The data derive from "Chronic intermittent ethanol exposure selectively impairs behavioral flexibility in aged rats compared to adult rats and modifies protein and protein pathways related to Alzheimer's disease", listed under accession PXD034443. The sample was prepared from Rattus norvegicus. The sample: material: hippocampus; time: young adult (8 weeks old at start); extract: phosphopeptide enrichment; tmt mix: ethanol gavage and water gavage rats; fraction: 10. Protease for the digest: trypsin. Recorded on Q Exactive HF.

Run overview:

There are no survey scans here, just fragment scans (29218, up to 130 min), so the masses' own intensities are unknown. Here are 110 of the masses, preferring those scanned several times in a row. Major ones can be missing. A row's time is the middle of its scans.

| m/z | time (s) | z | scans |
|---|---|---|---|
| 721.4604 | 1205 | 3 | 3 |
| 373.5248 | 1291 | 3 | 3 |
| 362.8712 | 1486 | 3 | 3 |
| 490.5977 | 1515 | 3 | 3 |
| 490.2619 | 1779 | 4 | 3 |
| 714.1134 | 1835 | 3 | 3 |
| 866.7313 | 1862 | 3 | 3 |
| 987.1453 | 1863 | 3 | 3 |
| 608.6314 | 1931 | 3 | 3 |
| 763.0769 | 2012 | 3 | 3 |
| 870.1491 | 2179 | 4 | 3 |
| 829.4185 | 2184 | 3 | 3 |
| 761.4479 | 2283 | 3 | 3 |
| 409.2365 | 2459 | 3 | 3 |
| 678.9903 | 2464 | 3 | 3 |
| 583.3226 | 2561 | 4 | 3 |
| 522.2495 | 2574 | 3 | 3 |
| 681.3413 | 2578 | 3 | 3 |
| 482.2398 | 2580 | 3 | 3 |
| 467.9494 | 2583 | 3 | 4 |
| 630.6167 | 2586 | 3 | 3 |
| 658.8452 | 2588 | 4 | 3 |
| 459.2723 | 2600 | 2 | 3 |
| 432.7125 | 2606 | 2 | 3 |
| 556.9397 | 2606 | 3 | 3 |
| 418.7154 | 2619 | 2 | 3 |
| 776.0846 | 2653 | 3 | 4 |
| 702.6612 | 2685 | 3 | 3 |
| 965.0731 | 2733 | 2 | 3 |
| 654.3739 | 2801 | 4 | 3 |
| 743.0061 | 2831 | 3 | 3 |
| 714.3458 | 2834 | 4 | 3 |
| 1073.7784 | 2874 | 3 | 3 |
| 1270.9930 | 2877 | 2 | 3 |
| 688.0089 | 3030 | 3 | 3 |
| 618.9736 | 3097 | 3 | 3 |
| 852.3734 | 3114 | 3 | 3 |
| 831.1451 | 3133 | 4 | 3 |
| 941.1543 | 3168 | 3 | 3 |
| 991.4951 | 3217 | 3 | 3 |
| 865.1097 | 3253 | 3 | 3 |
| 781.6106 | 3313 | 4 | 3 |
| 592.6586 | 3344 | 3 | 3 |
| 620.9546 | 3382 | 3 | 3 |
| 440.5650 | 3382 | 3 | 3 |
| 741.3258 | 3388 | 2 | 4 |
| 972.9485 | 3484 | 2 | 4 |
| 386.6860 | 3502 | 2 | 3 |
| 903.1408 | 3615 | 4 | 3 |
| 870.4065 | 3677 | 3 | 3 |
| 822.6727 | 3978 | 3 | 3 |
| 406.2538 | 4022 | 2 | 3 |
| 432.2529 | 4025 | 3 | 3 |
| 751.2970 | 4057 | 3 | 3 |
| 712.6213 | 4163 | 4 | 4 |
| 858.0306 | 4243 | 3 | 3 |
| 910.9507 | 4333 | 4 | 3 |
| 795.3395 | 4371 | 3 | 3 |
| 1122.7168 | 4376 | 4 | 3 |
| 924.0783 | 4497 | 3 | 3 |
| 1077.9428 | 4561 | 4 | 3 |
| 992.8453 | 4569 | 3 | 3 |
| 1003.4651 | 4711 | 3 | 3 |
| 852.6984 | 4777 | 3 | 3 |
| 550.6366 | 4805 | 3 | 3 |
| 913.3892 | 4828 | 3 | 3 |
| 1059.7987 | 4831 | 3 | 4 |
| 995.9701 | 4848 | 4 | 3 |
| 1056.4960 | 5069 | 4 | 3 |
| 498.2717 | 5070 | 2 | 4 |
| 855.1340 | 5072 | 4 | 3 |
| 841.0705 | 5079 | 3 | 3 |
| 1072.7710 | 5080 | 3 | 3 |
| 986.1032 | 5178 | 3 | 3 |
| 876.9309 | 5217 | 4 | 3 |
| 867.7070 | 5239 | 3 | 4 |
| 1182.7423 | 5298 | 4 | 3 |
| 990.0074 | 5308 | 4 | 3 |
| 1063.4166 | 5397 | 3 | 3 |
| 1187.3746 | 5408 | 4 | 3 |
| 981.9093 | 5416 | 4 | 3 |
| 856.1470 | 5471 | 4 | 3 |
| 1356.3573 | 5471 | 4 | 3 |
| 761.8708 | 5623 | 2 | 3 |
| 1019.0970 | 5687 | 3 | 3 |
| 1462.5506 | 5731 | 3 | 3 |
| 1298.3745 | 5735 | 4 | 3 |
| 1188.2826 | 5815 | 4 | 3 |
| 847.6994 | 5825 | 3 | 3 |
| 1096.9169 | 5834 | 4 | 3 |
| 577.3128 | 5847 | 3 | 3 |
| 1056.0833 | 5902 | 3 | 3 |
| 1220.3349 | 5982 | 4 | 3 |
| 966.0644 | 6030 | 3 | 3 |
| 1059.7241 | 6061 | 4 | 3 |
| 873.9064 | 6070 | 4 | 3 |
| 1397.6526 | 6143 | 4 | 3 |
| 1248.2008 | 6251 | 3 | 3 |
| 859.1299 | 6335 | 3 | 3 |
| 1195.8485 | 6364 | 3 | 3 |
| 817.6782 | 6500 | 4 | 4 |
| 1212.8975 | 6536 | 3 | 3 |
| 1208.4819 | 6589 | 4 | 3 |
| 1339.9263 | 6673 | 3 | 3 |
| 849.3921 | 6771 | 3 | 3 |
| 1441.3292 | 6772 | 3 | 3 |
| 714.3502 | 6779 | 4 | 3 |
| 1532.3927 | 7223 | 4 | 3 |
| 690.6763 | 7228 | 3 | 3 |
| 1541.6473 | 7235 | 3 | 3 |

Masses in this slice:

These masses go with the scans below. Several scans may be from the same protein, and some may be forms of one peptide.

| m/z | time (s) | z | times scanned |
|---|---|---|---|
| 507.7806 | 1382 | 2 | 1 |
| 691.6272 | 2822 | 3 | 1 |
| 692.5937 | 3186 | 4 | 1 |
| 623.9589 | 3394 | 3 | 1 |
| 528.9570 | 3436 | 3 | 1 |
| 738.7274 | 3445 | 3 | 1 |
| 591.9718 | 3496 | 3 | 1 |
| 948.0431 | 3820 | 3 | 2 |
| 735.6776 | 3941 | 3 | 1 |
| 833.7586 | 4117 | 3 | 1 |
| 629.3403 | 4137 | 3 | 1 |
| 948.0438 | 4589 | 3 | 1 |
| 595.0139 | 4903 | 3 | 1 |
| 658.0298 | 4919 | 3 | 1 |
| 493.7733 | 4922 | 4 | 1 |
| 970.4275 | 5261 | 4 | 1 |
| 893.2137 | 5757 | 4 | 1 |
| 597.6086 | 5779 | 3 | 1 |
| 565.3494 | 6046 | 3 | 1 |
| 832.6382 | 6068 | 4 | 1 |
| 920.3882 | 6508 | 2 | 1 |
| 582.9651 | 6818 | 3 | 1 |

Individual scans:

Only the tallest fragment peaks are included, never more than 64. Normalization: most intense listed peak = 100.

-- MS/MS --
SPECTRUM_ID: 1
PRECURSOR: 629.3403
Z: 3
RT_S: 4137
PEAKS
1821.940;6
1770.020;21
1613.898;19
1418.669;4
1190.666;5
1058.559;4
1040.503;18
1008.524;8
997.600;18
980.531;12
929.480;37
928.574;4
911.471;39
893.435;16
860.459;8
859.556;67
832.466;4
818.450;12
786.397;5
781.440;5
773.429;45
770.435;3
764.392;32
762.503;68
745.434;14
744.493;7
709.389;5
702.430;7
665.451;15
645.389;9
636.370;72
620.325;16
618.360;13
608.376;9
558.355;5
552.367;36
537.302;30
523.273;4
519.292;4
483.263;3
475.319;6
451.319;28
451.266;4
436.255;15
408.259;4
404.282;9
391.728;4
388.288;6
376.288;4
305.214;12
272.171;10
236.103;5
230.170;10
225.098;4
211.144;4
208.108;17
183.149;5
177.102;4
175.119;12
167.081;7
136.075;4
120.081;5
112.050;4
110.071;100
Peak identities: 110.071 imm(H) | 183.149 internal-PL-CO | 211.144 internal-PL | 225.098 internal-HS | 305.214 tag ion | 408.259 a1 | 436.255 b1 | 451.319 y1 | 519.292 b2-H2O | 537.302 b2 | 552.367 y2 | 608.376 a3 | 618.360 b3-H2O | 636.370 b3 | 665.451 y3 | 744.493 y4-H2O | 745.434 a4 | 762.503 y4 | 773.429 b4 | 832.466 a5 | 859.556 y5 | 860.459 b5 | 928.574 y6-H3PO4 | 929.480 b6-H3PO4
Sequence: [TMTpro]-MTVHSS[Phospho]PPLTK[TMTpro] (prob. 0.99)
Probable co-eluting peptide: [TMTpro]-VAM[Oxidation]SHFEPSEYIR (3+, m/z 629.32): 175.119 y1 | 451.266 y3 | 475.319 b2 | 709.389 b4 | 764.392 y6 | 893.435 y7 | 1040.503 y8

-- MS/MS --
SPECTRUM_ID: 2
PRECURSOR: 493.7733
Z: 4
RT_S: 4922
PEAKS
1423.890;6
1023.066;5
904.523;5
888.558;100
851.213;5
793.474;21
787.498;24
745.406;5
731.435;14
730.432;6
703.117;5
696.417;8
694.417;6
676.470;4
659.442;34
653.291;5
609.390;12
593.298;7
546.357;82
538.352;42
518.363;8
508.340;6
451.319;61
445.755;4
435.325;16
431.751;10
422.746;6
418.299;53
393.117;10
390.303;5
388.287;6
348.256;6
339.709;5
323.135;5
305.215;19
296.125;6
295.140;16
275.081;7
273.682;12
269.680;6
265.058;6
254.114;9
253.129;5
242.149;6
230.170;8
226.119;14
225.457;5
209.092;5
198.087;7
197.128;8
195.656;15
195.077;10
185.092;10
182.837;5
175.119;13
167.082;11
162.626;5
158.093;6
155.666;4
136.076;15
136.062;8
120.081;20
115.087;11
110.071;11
Peak identities: 167.082 internal-PS-H2O | 185.092 internal-PS | 226.119 internal-QP | 242.149 internal-QL | 265.058 internal-S[Phospho]P | 269.680 y2^2+ | 305.215 tag ion | 339.709 y4-H2O^2+ | 390.303 a1 | 393.117 internal-PQS[Phospho] | 418.299 b1 | 431.751 y6-H3PO4^2+ | 451.319 y1 | 518.363 a2 | 538.352 y2 | 546.357 b2 | 593.298 y8^2+ | 609.390 y3 | 659.442 b3 | 696.417 y4 | 787.498 b4 | 793.474 y5
Sequence: [TMTpro]-IQLQPQS[Phospho]PSASK[TMTpro] (prob. 0.98)

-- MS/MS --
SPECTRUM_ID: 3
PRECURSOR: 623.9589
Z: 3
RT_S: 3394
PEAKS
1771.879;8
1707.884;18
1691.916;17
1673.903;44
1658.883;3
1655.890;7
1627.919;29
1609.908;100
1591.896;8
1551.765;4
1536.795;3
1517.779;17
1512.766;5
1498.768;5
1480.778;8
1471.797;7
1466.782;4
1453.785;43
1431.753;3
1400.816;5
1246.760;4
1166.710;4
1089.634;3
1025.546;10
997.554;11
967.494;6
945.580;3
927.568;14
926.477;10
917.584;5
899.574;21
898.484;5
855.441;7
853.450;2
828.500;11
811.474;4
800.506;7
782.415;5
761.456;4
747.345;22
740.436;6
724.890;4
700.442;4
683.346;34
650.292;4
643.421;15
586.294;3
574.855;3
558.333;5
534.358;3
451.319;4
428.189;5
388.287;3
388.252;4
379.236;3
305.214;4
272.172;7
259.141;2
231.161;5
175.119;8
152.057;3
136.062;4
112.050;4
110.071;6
Peak identities: 175.119 y1 | 231.161 b1^2+ | 259.141 y2-NH3 | 305.214 tag ion | 379.236 b5-H3PO4^2+ | 643.421 b3-H3PO4 | 650.292 y6-H3PO4 | 700.442 b4-H3PO4 | 747.345 y7-H3PO4 | 828.500 b6-H3PO4 | 855.441 b5 | 898.484 a6 | 926.477 b6 | 927.568 b7-H3PO4 | 997.554 a7 | 1025.546 b7
Sequence: [TMTpro]-RLS[Phospho]GGAVPS[Phospho]ASM[Oxidation]TR (prob. 0.70); alternatively [TMTpro]-RLS[Phospho]GGAVPSAS[Phospho]M[Oxidation]TR (prob. 0.30)

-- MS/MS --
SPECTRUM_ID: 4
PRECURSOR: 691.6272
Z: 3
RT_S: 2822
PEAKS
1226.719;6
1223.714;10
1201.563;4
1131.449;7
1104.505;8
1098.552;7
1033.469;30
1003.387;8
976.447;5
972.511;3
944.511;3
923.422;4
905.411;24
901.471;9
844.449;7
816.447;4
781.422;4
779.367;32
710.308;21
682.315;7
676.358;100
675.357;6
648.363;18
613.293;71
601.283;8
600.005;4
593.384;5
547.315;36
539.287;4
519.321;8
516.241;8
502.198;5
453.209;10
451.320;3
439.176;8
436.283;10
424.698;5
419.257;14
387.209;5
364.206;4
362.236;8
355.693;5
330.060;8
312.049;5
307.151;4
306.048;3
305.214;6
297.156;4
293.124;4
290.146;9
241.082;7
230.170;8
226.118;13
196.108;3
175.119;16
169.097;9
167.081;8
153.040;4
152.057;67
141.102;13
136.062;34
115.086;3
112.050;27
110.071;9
Peak identities: 141.102 internal-PA-CO | 169.097 internal-PA | 175.119 y1 | 226.118 internal-PAG | 290.146 y2 | 297.156 internal-PAGA | 305.214 tag ion | 307.151 y5^2+ | 362.236 b1 | 419.257 b2 | 439.176 y7^2+ | 502.198 y9-H3PO4^2+ | 516.241 y4 | 519.321 a3 | 547.315 b3 | 613.293 y5 | 648.363 a4 | 676.358 b4 | 682.315 y6-H3PO4 | 779.367 y7-H3PO4 | 844.449 b6 | 901.471 b7 | 944.511 a8 | 972.511 b8 | 1003.387 y9-H3PO4 | 1098.552 b10-H3PO4 | 1131.449 y11-H3PO4
Sequence: [TMTpro]-GGQEPAGAGS[Phospho]PS[Phospho]PPEDR (prob. 0.99)

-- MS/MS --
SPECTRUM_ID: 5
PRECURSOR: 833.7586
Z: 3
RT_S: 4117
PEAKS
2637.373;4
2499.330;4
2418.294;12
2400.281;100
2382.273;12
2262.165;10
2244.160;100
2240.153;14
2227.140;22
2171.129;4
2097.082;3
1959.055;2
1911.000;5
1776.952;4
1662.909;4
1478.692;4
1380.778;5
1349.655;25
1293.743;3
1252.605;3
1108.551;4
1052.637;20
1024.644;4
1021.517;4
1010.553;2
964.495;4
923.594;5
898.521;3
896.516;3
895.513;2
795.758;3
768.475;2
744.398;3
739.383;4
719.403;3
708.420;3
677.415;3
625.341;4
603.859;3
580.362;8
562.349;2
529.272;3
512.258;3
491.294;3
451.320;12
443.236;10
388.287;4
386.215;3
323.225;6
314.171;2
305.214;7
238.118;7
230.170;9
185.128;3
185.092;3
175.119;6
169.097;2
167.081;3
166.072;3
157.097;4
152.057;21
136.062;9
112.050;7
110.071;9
Peak identities: 175.119 y1 | 305.214 tag ion | 386.215 y4 | 443.236 y5 | 491.294 b1 | 512.258 y6-H3PO4 | 603.859 b5^2+ | 625.341 y7-H3PO4 | 719.403 b8^2+ | 739.383 y8-H3PO4 | 923.594 b2 | 964.495 y10-H3PO4 | 1021.517 y11-H3PO4 | 1024.644 a3 | 1052.637 b3 | 1108.551 y12-H3PO4 | 1252.605 y14-H3PO4 | 1293.743 b6 | 1349.655 y15-H3PO4 | 1380.778 b7 | 1478.692 y16-H3PO4 | 1662.909 b10 | 1776.952 b11 | 1911.000 y17-H3PO4 | 1959.055 b13-H3PO4
Sequence: [TMTpro]-WK[TMTpro]EPGSSGPQNLS[Phospho]GPGGR (prob. 0.99)

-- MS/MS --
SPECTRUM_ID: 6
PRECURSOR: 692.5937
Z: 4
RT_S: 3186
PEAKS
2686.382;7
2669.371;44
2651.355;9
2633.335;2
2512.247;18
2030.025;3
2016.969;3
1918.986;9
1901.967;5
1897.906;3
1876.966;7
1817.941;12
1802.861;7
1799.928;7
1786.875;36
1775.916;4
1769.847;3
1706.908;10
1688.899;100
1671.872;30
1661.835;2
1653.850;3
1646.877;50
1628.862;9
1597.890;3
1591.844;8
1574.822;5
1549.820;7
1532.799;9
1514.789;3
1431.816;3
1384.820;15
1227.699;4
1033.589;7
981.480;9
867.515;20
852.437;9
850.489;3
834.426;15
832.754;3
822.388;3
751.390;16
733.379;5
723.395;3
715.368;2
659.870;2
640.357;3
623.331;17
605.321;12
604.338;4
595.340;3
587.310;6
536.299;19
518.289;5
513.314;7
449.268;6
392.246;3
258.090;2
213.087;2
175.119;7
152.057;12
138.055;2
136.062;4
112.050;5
Peak identities: 175.119 y1 | 258.090 internal-PC[Carbamidomethyl] | 392.246 b1 | 449.268 b2 | 513.314 y4 | 518.289 b3-H2O | 536.299 b3 | 595.340 a4 | 605.321 b4-H2O | 623.331 b4 | 659.870 y11-H3PO4^2+ | 723.395 a5 | 733.379 b5-H2O | 751.390 b5 | 834.426 b6-H2O | 850.489 y7-NH3 | 852.437 b6 | 867.515 y7 | 981.480 b7 | 1033.589 y9-H3PO4 | 1431.816 y12-H3PO4 | 1591.844 y13-H3PO4 | 1688.899 y14-H3PO4 | 1769.847 y14-NH3 | 1786.875 y14 | 1802.861 b14-H3PO4 | 1817.941 y15-H3PO4 | 1897.906 y15-H2O | 1918.986 y16-H3PO4 | 2016.969 y16
Sequence: [TMTpro]-SGSSQTEPC[Carbamidomethyl]LERPS[Phospho]PTRPLQR (prob. 0.99)

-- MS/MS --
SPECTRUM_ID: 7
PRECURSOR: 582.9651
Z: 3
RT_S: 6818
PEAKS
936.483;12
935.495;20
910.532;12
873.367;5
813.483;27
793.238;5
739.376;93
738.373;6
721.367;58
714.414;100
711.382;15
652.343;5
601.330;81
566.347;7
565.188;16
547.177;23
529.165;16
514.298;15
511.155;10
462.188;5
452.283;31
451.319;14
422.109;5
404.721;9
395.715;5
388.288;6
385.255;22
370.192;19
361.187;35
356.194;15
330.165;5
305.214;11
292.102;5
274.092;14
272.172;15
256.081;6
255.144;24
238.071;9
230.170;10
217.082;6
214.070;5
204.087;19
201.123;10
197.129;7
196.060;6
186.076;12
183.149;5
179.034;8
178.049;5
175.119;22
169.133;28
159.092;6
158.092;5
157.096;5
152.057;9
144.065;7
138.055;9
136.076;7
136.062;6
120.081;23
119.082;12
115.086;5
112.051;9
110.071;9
Peak identities: 120.081 imm(F) | 158.092 y1-NH3 | 169.133 internal-PV-CO | 175.119 y1 | 197.129 internal-PV | 201.123 internal-LS | 217.082 internal-SE | 255.144 y2-NH3 | 272.172 y2 | 305.214 tag ion | 330.165 internal-LSE | 385.255 y3 | 452.283 b1 | 514.298 y4 | 601.330 y5 | 652.343 b3-H2O | 714.414 y6 | 739.376 b4-H3PO4 | 813.483 y7 | 910.532 y8 | 935.495 b6-H3PO4
Sequence: [TMTpro]-FMSS[Phospho]PVLSELPR (prob. 0.50); alternatively [TMTpro]-FMS[Phospho]SPVLSELPR (prob. 0.45)

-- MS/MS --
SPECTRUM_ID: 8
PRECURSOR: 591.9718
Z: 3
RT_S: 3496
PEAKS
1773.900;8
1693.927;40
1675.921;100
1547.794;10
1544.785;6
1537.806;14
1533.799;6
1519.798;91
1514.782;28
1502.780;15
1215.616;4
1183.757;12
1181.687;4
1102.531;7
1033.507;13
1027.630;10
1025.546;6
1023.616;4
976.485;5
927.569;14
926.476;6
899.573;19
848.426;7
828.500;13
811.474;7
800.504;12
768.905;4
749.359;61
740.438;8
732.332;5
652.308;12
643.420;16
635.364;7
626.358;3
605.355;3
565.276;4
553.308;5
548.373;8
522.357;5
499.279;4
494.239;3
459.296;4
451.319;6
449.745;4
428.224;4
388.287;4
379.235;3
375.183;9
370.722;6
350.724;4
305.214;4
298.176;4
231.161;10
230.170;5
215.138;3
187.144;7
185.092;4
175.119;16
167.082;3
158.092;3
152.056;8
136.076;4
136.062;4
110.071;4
Peak identities: 158.092 y1-NH3 | 175.119 y1 | 231.161 b1^2+ | 305.214 tag ion | 350.724 b4-H3PO4^2+ | 375.183 y7^2+ | 379.235 b5-H3PO4^2+ | 428.224 b5^2+ | 494.239 y4 | 565.276 y5 | 635.364 b11-H3PO4^2+ | 643.420 b3-H3PO4 | 652.308 y6 | 732.332 y7-NH3 | 749.359 y7 | 828.500 b6-H3PO4 | 848.426 y8 | 926.476 b6 | 927.569 b7-H3PO4 | 976.485 y10 | 1025.546 b7 | 1033.507 y11 | 1102.531 y12-H3PO4 | 1215.616 y13-H3PO4 | 1773.900 p
Sequence: [TMTpro]-RLS[Phospho]GGAVPSASMTR (prob. 0.99)

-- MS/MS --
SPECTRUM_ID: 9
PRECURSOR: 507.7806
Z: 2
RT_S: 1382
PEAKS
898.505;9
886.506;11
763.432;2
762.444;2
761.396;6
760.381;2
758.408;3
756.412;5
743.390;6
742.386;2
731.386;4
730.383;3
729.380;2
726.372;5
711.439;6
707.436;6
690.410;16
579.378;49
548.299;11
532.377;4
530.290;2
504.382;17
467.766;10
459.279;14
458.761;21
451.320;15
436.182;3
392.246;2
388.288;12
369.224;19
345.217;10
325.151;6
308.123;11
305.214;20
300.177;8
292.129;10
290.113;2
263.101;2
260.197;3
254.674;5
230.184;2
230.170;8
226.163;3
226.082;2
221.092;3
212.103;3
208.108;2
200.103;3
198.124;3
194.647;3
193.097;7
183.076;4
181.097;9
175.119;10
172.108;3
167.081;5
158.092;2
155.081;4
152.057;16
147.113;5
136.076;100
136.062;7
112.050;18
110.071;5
Peak identities: 136.076 imm(Y) | 290.113 b3-H2O | 305.214 tag ion | 308.123 b3 | 436.182 b4 | 451.320 y1 | 579.378 y3 | 690.410 y4-NH3 | 707.436 y4
Sequence: SGYQAGK[TMTpro] (prob. 0.65)

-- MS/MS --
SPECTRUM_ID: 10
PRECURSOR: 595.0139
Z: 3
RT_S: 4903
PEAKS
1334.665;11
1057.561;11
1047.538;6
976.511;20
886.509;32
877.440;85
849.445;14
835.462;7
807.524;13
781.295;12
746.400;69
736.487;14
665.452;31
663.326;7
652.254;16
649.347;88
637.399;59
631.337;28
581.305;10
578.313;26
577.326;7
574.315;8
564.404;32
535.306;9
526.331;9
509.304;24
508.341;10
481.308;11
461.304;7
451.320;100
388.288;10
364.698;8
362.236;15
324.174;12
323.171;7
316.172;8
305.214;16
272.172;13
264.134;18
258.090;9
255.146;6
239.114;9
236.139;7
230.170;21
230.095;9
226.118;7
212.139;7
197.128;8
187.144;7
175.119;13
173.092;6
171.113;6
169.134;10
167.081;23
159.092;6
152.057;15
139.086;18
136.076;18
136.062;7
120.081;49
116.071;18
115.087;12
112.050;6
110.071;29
Peak identities: 171.113 internal-VA | 173.092 internal-AT | 305.214 tag ion | 362.236 b1 | 451.320 y1 | 564.404 y2 | 574.315 b3-H2O | 631.337 b4-H2O | 649.347 b4 | 665.452 y3 | 736.487 y4 | 746.400 b5 | 807.524 y5 | 849.445 a6 | 877.440 b6 | 976.511 b7 | 1047.538 b8
Sequence: [TMTpro]-GETGPMVAATLK[TMTpro] (prob. 0.99)
Probable co-eluting peptide: [TMTpro]-THNSALEYNIFEGMEC[Carbamidomethyl]R (4+, m/z 594.53): 175.119 y1 | 652.254 y5 | 781.295 y6 | 1057.561 b7 | 1334.665 b9

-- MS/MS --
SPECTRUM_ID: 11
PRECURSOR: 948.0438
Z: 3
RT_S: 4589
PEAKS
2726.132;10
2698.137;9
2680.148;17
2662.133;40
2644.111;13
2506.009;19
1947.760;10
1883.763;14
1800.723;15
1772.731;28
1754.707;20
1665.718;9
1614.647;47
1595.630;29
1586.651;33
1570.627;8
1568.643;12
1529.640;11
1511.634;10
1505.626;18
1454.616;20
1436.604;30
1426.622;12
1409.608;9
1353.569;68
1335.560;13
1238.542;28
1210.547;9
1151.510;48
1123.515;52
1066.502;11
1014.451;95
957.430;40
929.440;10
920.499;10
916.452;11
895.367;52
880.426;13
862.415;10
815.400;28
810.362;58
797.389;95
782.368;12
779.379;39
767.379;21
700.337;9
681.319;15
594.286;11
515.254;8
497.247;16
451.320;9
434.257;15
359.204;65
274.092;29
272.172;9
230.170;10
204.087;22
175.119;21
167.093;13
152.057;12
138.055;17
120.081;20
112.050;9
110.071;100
Peak identities: 110.071 imm(H) | 120.081 imm(F) | 175.119 y1 | 359.204 y3 | 434.257 b1 | 515.254 y5-H3PO4 | 594.286 b2 | 681.319 b3 | 700.337 y7-H3PO4 | 782.368 a4 | 797.389 y8-H3PO4 | 810.362 b4 | 895.367 y8 | 929.440 a5 | 957.430 b5 | 1014.451 b6 | 1123.515 a7 | 1151.510 b7 | 1210.547 a8 | 1238.542 b8 | 1335.560 b9-H2O | 1353.569 b9 | 1426.622 a10 | 1436.604 b10-H2O | 1454.616 b10 | 1586.651 a11 | 1614.647 b11 | 1772.731 a12 | 1800.723 b12 | 1883.763 b13-CH4SO | 1947.760 b13
Sequence: [TMTpro]-EC[Carbamidomethyl]SEFGHSDTC[Carbamidomethyl]WM[Oxidation]PGQSS[Phospho]PSR (prob. 0.85); alternatively [TMTpro]-EC[Carbamidomethyl]SEFGHSDTC[Carbamidomethyl]WM[Oxidation]PGQS[Phospho]SPSR (prob. 0.15)

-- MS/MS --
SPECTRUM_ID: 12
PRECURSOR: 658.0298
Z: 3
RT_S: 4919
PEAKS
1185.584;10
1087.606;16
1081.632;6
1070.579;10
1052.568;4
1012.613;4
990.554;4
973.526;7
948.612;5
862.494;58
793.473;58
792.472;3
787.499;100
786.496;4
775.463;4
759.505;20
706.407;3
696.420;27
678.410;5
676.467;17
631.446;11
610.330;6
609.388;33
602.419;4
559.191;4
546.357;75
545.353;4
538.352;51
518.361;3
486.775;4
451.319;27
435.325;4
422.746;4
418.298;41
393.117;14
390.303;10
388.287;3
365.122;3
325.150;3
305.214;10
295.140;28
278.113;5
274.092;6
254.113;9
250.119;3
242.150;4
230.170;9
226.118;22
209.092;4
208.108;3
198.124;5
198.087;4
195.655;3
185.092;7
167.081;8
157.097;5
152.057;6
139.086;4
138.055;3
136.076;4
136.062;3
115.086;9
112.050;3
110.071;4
The same neutral mass as scan 2, in a different charge state and at about the same time. The peaks in common include that scan's b1, b2, b4, y1, y2, y3, y4 and y5.
Peak identities: 157.097 internal-PS-CO | 167.081 internal-PS-H2O | 185.092 internal-PS | 198.124 internal-QP-CO | 226.118 internal-QP | 242.150 internal-QL | 305.214 tag ion | 390.303 a1 | 393.117 internal-PQS[Phospho] | 418.298 b1 | 451.319 y1 | 518.361 a2 | 538.352 y2 | 546.357 b2 | 609.388 y3 | 631.446 a3 | 678.410 y4-H2O | 696.420 y4 | 759.505 a4 | 775.463 y5-H2O | 787.499 b4 | 793.473 y5 | 862.494 y6-H3PO4 | 990.554 y7-H3PO4 | 1012.613 b6 | 1081.632 b7-H3PO4 | 1087.606 y8-H3PO4 | 1185.584 y8
Sequence: [TMTpro]-IQLQPQS[Phospho]PSASK[TMTpro] (prob. 0.99)

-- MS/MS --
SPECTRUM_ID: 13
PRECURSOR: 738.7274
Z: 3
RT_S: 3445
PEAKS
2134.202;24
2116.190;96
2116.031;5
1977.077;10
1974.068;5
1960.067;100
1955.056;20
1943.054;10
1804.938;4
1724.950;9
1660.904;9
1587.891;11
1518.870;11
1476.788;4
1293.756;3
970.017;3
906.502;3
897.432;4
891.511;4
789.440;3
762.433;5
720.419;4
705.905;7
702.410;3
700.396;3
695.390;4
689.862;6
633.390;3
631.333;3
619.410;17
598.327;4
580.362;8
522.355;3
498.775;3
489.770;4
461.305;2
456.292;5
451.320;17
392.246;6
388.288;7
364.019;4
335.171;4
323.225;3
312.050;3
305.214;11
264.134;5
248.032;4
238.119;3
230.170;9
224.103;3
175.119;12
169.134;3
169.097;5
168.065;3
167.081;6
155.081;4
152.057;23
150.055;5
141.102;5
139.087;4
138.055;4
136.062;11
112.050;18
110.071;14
Peak identities: 110.071 imm(H) | 175.119 y1 | 305.214 tag ion | 392.246 b1 | 456.292 y4 | 598.327 b3-H3PO4 | 1293.756 y9 | 1518.870 y12 | 1587.891 y13-H3PO4 | 1660.904 b11-H3PO4 | 1724.950 y14-H3PO4
Sequence: [TMTpro]-SHS[Phospho]GPAGSFNK[TMTpro]PAIR (prob. 0.90)

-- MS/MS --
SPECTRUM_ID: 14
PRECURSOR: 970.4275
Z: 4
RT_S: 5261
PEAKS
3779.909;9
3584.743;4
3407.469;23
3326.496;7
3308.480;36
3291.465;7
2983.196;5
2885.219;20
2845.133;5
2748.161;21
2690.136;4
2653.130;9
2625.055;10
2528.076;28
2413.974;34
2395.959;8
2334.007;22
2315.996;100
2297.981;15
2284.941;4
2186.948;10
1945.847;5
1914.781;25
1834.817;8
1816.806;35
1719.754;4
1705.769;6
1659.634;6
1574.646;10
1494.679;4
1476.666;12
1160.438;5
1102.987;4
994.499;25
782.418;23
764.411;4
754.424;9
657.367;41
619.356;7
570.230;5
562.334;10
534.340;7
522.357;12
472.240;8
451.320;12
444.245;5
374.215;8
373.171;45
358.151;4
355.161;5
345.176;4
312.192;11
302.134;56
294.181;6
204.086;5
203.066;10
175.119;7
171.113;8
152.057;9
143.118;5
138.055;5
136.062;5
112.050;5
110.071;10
Peak identities: 175.119 y1 | 2284.941 b18-H2O
Sequence: [TMTpro]-N[Deamidated]SVYTEPGDSC[Carbamidomethyl]VDMETDPSEGPGPGDPAGGGTPPAR (prob. 0.55); alternatively [TMTpro]-LFNNSRC[Carbamidomethyl]DPAC[Carbamidomethyl]SSPAC[Carbamidomethyl]LYDNFDC[Carbamidomethyl]YSGGRDR (prob. 0.15)

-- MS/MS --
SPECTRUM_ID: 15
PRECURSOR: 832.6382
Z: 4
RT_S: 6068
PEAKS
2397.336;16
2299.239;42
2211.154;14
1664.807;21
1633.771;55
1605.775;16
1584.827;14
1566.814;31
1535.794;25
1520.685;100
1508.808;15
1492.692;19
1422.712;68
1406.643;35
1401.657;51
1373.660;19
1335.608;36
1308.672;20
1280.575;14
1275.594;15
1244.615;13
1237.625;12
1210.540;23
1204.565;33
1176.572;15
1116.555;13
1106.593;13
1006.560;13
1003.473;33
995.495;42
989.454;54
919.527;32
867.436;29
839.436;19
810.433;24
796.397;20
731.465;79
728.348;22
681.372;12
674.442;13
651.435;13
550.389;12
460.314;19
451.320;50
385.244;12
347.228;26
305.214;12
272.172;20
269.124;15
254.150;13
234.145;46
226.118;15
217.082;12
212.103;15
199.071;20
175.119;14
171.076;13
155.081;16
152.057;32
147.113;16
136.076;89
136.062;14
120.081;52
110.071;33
Peak identities: -
Sequence: not identified

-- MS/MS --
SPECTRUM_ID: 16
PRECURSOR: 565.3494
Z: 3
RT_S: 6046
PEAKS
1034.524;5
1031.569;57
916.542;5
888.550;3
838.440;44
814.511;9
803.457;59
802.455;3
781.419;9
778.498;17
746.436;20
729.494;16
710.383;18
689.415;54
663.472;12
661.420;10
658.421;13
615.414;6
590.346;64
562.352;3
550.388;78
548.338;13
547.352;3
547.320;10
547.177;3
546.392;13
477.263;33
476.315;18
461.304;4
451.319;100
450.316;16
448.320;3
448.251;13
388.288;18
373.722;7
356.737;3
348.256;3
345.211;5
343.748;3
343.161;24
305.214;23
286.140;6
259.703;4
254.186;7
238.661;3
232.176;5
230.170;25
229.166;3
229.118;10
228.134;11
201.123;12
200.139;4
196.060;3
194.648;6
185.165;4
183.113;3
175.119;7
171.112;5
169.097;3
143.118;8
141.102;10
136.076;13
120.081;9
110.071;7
Peak identities: 143.118 internal-GL-CO | 171.112 internal-GL | 201.123 internal-DL-CO | 228.134 internal-GGL | 229.118 internal-DL | 286.140 internal-GLD | 305.214 tag ion | 343.161 internal-GGLD | 451.319 y1 | 477.263 b2 | 550.388 y2 | 562.352 a3 | 590.346 b3 | 661.420 a4 | 663.472 y3 | 689.415 b4 | 746.436 b5 | 778.498 y4 | 803.457 b6 | 888.550 a7 | 916.542 b7 | 1031.569 b8
Sequence: [TMTpro]-GDLVGGLDIVK[TMTpro] (prob. 0.99)

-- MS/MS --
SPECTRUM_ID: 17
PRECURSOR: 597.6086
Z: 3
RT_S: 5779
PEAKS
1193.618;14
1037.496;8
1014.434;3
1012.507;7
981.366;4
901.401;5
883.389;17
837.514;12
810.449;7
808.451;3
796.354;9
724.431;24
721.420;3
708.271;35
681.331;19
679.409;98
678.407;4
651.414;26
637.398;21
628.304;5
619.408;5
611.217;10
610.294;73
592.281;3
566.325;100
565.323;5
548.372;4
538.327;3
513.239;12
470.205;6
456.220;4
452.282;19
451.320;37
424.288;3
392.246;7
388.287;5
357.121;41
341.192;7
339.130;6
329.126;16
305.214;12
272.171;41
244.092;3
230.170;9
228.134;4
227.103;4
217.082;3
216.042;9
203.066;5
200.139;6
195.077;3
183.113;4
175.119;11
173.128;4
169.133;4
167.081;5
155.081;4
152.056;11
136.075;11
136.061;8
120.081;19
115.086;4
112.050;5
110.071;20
Peak identities: 120.081 imm(F) | 155.081 internal-PG | 175.119 y1 | 200.139 internal-NL-CO | 203.066 internal-SD | 228.134 internal-NL | 272.171 y2 | 305.214 tag ion | 341.192 y3-H3PO4 | 424.288 a1 | 452.282 b1 | 456.220 y4-H3PO4 | 513.239 y5-H3PO4 | 538.327 a2 | 566.325 b2 | 610.294 y6-H3PO4 | 611.217 y5 | 651.414 a3 | 679.409 b3 | 681.331 y7-H3PO4 | 708.271 y6 | 796.354 y8-H3PO4 | 810.449 b4 | 883.389 y9-H3PO4 | 981.366 y9 | 1012.507 b6 | 1014.434 y10-H3PO4
Sequence: [TMTpro]-FNLMSDAPGDS[Phospho]PR (prob. 0.99)

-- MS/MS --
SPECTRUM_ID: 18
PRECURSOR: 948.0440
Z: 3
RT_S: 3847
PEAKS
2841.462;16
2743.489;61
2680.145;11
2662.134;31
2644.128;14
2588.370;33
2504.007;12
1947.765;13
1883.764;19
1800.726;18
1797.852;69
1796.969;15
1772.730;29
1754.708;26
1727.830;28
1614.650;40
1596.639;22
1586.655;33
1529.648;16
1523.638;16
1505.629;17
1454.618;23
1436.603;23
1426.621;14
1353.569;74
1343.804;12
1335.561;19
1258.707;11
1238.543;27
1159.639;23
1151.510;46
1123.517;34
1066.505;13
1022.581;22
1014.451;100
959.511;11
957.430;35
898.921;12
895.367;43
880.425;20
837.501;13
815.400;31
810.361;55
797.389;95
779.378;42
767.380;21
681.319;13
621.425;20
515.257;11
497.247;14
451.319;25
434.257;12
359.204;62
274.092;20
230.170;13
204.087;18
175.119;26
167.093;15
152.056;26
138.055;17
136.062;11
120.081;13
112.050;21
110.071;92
Same precursor as scan 11, but 12 min earlier. The peaks in common include that scan's b9, b10, b11, b12, b13, y1, y3 and y8.
Peak identities: 110.071 imm(H) | 120.081 imm(F) | 175.119 y1 | 359.204 y3 | 434.257 b1 | 515.257 y5-H3PO4 | 681.319 b3 | 797.389 y8-H3PO4 | 810.361 b4 | 895.367 y8 | 957.430 b5 | 1014.451 b6 | 1123.517 a7 | 1151.510 b7 | 1238.543 b8 | 1335.561 b9-H2O | 1353.569 b9 | 1426.621 a10 | 1436.603 b10-H2O | 1454.618 b10 | 1586.655 a11 | 1596.639 b11-H2O | 1614.650 b11 | 1772.730 a12 | 1800.726 b12 | 1883.764 b13-CH4SO | 1947.765 b13
Sequence: [TMTpro]-EC[Carbamidomethyl]SEFGHSDTC[Carbamidomethyl]WM[Oxidation]PGQSS[Phospho]PSR (prob. 0.85); alternatively [TMTpro]-EC[Carbamidomethyl]SEFGHSDTC[Carbamidomethyl]WM[Oxidation]PGQS[Phospho]SPSR (prob. 0.10)

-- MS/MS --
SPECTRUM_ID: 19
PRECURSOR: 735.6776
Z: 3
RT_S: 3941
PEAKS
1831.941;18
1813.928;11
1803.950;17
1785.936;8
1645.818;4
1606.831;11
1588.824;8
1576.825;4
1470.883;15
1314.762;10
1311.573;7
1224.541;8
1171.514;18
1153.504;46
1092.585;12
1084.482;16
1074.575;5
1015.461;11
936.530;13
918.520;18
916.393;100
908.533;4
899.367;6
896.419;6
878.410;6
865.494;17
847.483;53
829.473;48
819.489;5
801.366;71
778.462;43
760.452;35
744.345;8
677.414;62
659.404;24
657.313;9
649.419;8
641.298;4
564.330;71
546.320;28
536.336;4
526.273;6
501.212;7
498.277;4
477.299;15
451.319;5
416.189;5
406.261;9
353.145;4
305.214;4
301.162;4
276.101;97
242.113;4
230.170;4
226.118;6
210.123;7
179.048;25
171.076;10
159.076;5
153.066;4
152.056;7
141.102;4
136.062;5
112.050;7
Peak identities: 159.076 internal-AS | 179.048 y1 | 226.118 internal-PQ | 276.101 y2 | 301.162 internal-GSR | 305.214 tag ion | 406.261 b1 | 416.189 internal-DGSR | 477.299 b2 | 501.212 y4 | 536.336 a3 | 546.320 b3-H2O | 564.330 b3 | 649.419 a4 | 657.313 y5 | 659.404 b4-H2O | 677.414 b4 | 744.345 y6 | 760.452 b5-H2O | 778.462 b5 | 801.366 y7 | 847.483 b6-H2O | 865.494 b6 | 899.367 y8-NH3 | 908.533 a7 | 916.393 y8 | 918.520 b7-H2O | 936.530 b7 | 1015.461 y9 | 1084.482 y10-H3PO4 | 1092.585 b9-H3PO4 | 1171.514 y11-H3PO4 | 1606.831 b14-H3PO4 | 1831.941 b16-H3PO4
Sequence: [TMTpro]-TASLTSASS[Phospho]VDGSRPQPC[Carbamidomethyl] (prob. 0.85); alternatively [TMTpro]-TASLTSAS[Phospho]SVDGSRPQPC[Carbamidomethyl] (prob. 0.10)

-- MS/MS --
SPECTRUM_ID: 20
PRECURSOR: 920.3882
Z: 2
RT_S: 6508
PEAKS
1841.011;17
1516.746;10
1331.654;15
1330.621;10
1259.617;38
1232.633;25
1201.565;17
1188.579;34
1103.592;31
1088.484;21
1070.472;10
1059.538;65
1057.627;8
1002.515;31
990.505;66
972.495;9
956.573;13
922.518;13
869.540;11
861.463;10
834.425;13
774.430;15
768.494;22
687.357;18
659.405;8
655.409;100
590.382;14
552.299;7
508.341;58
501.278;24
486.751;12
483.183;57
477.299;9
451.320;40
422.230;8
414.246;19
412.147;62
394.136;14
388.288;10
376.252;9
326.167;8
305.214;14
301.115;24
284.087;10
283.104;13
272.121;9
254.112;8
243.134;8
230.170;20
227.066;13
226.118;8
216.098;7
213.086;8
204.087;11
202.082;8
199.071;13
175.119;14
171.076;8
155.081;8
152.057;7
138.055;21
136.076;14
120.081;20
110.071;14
Peak identities: 120.081 imm(F) | 175.119 y1 | 226.118 internal-GPA | 227.066 b2-H3PO4 | 254.112 internal-AAE-H2O | 272.121 internal-AAE | 284.087 b3-H3PO4 | 301.115 internal-DGQ | 412.147 b4-H3PO4 | 414.246 y4 | 483.183 b5-H3PO4 | 501.278 y5 | 687.357 y6 | 834.425 y7 | 1002.515 y9 | 1059.538 y10 | 1188.579 y11 | 1259.617 y12
Sequence: [Acetyl]-S[Phospho]DGQAAEGPAFWSPAAR (prob. 0.99)

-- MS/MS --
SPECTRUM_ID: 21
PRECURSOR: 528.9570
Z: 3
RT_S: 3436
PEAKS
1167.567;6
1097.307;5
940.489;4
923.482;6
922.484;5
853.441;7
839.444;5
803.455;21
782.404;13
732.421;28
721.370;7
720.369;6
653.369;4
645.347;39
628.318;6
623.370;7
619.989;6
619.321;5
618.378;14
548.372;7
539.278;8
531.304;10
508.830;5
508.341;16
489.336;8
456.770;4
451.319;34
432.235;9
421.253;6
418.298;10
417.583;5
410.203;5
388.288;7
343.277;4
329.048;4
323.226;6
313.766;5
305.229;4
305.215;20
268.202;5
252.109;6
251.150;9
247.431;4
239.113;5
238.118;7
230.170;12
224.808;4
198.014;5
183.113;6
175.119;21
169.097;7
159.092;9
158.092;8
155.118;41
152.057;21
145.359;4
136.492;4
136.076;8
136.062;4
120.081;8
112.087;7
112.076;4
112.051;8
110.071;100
Peak identities: 110.071 imm(H) | 112.087 imm(R-NH3) | 158.092 y1-NH3 | 159.092 imm(W) | 175.119 y1 | 252.109 internal-HN | 305.215 tag ion | 418.298 b1 | 432.235 y3 | 489.336 b2 | 531.304 y4 | 618.378 b3 | 628.318 y5-NH3 | 645.347 y5 | 732.421 b4 | 782.404 y6 | 803.455 b5 | 853.441 y7 | 923.482 b6-NH3 | 1167.567 y10
Sequence: [TMTpro]-LAENAHNVWAR (prob. 0.99)

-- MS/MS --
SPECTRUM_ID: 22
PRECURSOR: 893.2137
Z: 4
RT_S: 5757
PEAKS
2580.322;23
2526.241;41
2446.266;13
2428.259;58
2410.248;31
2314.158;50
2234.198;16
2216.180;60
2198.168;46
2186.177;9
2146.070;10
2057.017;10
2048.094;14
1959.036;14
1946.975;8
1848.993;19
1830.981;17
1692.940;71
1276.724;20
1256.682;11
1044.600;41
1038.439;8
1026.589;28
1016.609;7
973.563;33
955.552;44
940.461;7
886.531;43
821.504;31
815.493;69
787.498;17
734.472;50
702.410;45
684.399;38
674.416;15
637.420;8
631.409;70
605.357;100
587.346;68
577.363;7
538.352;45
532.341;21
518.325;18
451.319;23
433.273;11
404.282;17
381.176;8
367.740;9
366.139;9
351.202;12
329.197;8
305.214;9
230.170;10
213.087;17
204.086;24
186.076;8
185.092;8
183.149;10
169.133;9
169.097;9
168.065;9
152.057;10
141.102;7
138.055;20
Peak identities: 141.102 internal-AP-CO | 169.097 internal-AP | 185.092 internal-SP | 213.087 internal-PD | 305.214 tag ion | 367.740 y4^2+ | 381.176 internal-APDP | 404.282 b1 | 451.319 y1 | 518.325 b2 | 538.352 y2 | 577.363 a3 | 587.346 b3-H2O | 605.357 b3 | 637.420 y3 | 674.416 a4 | 684.399 b4-H2O | 702.410 b4 | 734.472 y4 | 787.498 a5 | 815.493 b5 | 821.504 y5 | 886.531 b6 | 955.552 b7-H2O | 973.563 b7 | 1016.609 a8 | 1026.589 b8-H2O | 1044.600 b8 | 1256.682 b10 | 1276.724 y9 | 1692.940 y12 | 1848.993 y14-H3PO4 | 1946.975 y14 | 2048.094 y16-H3PO4 | 2057.017 y15-H2O | 2146.070 y16 | 2216.180 y18-H3PO4 | 2314.158 y18 | 2428.259 y20-H3PO4 | 2526.241 y20
Sequence: [TMTpro]-VNSPLASAPDPAAQSS[Phospho]PYRPQMVSPVSK[TMTpro] (prob. 0.85); alternatively [TMTpro]-VNSPLASAPDPAAQS[Phospho]SPYRPQMVSPVSK[TMTpro] (prob. 0.10)

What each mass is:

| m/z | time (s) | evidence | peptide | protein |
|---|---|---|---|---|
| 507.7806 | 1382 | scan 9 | SGYQAGK[TMTpro] (uncertain) | Pcdh1, if the peptide is right |
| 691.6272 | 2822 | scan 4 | [TMTpro]-GGQEPAGAGS[Phospho]PS[Phospho]PPEDR | Pcdh1 |
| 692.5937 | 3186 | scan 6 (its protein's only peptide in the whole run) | [TMTpro]-SGSSQTEPC[Carbamidomethyl]LERPS[Phospho]PTRPLQR | Dennd4b (rests on one peptide) |
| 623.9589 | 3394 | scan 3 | [TMTpro]-RLS[Phospho]GGAVPS[Phospho]ASM[Oxidation]TR (site uncertain) | Ndrg4 |
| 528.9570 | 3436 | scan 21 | [TMTpro]-LAENAHNVWAR | Ryr2 |
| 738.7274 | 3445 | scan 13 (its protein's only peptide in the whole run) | [TMTpro]-SHS[Phospho]GPAGSFNK[TMTpro]PAIR | Errfi1 (rests on one peptide) |
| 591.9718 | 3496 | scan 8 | [TMTpro]-RLS[Phospho]GGAVPSASMTR | Ndrg4 |
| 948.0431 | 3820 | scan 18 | [TMTpro]-EC[Carbamidomethyl]SEFGHSDTC[Carbamidomethyl]WM[Oxidation]PGQSS[Phospho]PSR (site uncertain) | Pcdh1 |
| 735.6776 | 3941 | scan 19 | [TMTpro]-TASLTSASS[Phospho]VDGSRPQPC[Carbamidomethyl] (site uncertain) | Ndrg4 |
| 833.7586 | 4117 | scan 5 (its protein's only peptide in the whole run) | [TMTpro]-WK[TMTpro]EPGSSGPQNLS[Phospho]GPGGR | Smg9 (rests on one peptide) |
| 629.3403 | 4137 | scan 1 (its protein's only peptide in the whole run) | [TMTpro]-MTVHSS[Phospho]PPLTK[TMTpro] | Jmjd1c (rests on one peptide) |
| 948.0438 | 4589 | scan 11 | [TMTpro]-EC[Carbamidomethyl]SEFGHSDTC[Carbamidomethyl]WM[Oxidation]PGQSS[Phospho]PSR (site uncertain) | Pcdh1 |
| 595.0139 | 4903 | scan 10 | [TMTpro]-GETGPMVAATLK[TMTpro] | Ryr2 |
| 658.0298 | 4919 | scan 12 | [TMTpro]-IQLQPQS[Phospho]PSASK[TMTpro] | Pcdh1 |
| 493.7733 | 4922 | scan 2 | [TMTpro]-IQLQPQS[Phospho]PSASK[TMTpro] | Pcdh1 |
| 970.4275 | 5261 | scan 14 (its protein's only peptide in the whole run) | [TMTpro]-N[Deamidated]SVYTEPGDSC[Carbamidomethyl]VDMETDPSEGPGPGDPAGGGTPPAR (uncertain) | Cacnb1, if the peptide is right (rests on one peptide) |
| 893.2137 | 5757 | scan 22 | [TMTpro]-VNSPLASAPDPAAQSS[Phospho]PYRPQMVSPVSK[TMTpro] (site uncertain) | Tmed8 |
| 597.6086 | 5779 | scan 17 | [TMTpro]-FNLMSDAPGDS[Phospho]PR | Pcdh1 |
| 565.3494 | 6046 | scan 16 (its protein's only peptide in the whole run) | [TMTpro]-GDLVGGLDIVK[TMTpro] | Glrx3 (rests on one peptide) |
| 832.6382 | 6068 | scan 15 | unassigned | - |
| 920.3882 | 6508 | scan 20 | [Acetyl]-S[Phospho]DGQAAEGPAFWSPAAR | Tmed8 |
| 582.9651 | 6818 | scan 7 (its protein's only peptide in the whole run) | [TMTpro]-FMSS[Phospho]PVLSELPR (site uncertain) | Prr5l (rests on one peptide) |

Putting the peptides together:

- Scans 2, 4, 11, 12, 17 and 18: 4 peptides of Protocadherin 1 (Pcdh1, A0A8I5XVV3). These scans cover residues 932-944, 971-982, 1116-1136 and 1155-1171 of its 1231 residues. Scan 9 may belong here too.
- Scans 3, 8 and 19: 2 peptides of Protein NDRG4 (Ndrg4, Q9Z2L9). These scans cover residues 296-309 and 315-332 of its 352 residues.
- Scans 10 and 21: 2 peptides of Ryanodine receptor 2 (Ryr2, B0LPN4). These scans cover residues 992-1002 and 3737-3748 of its 4955 residues.
- Scans 20 and 22: 2 peptides of GOLD domain-containing protein (Tmed8, A0ABK0M1P8). These scans cover residues 2-18 and 49-76 of its 326 residues.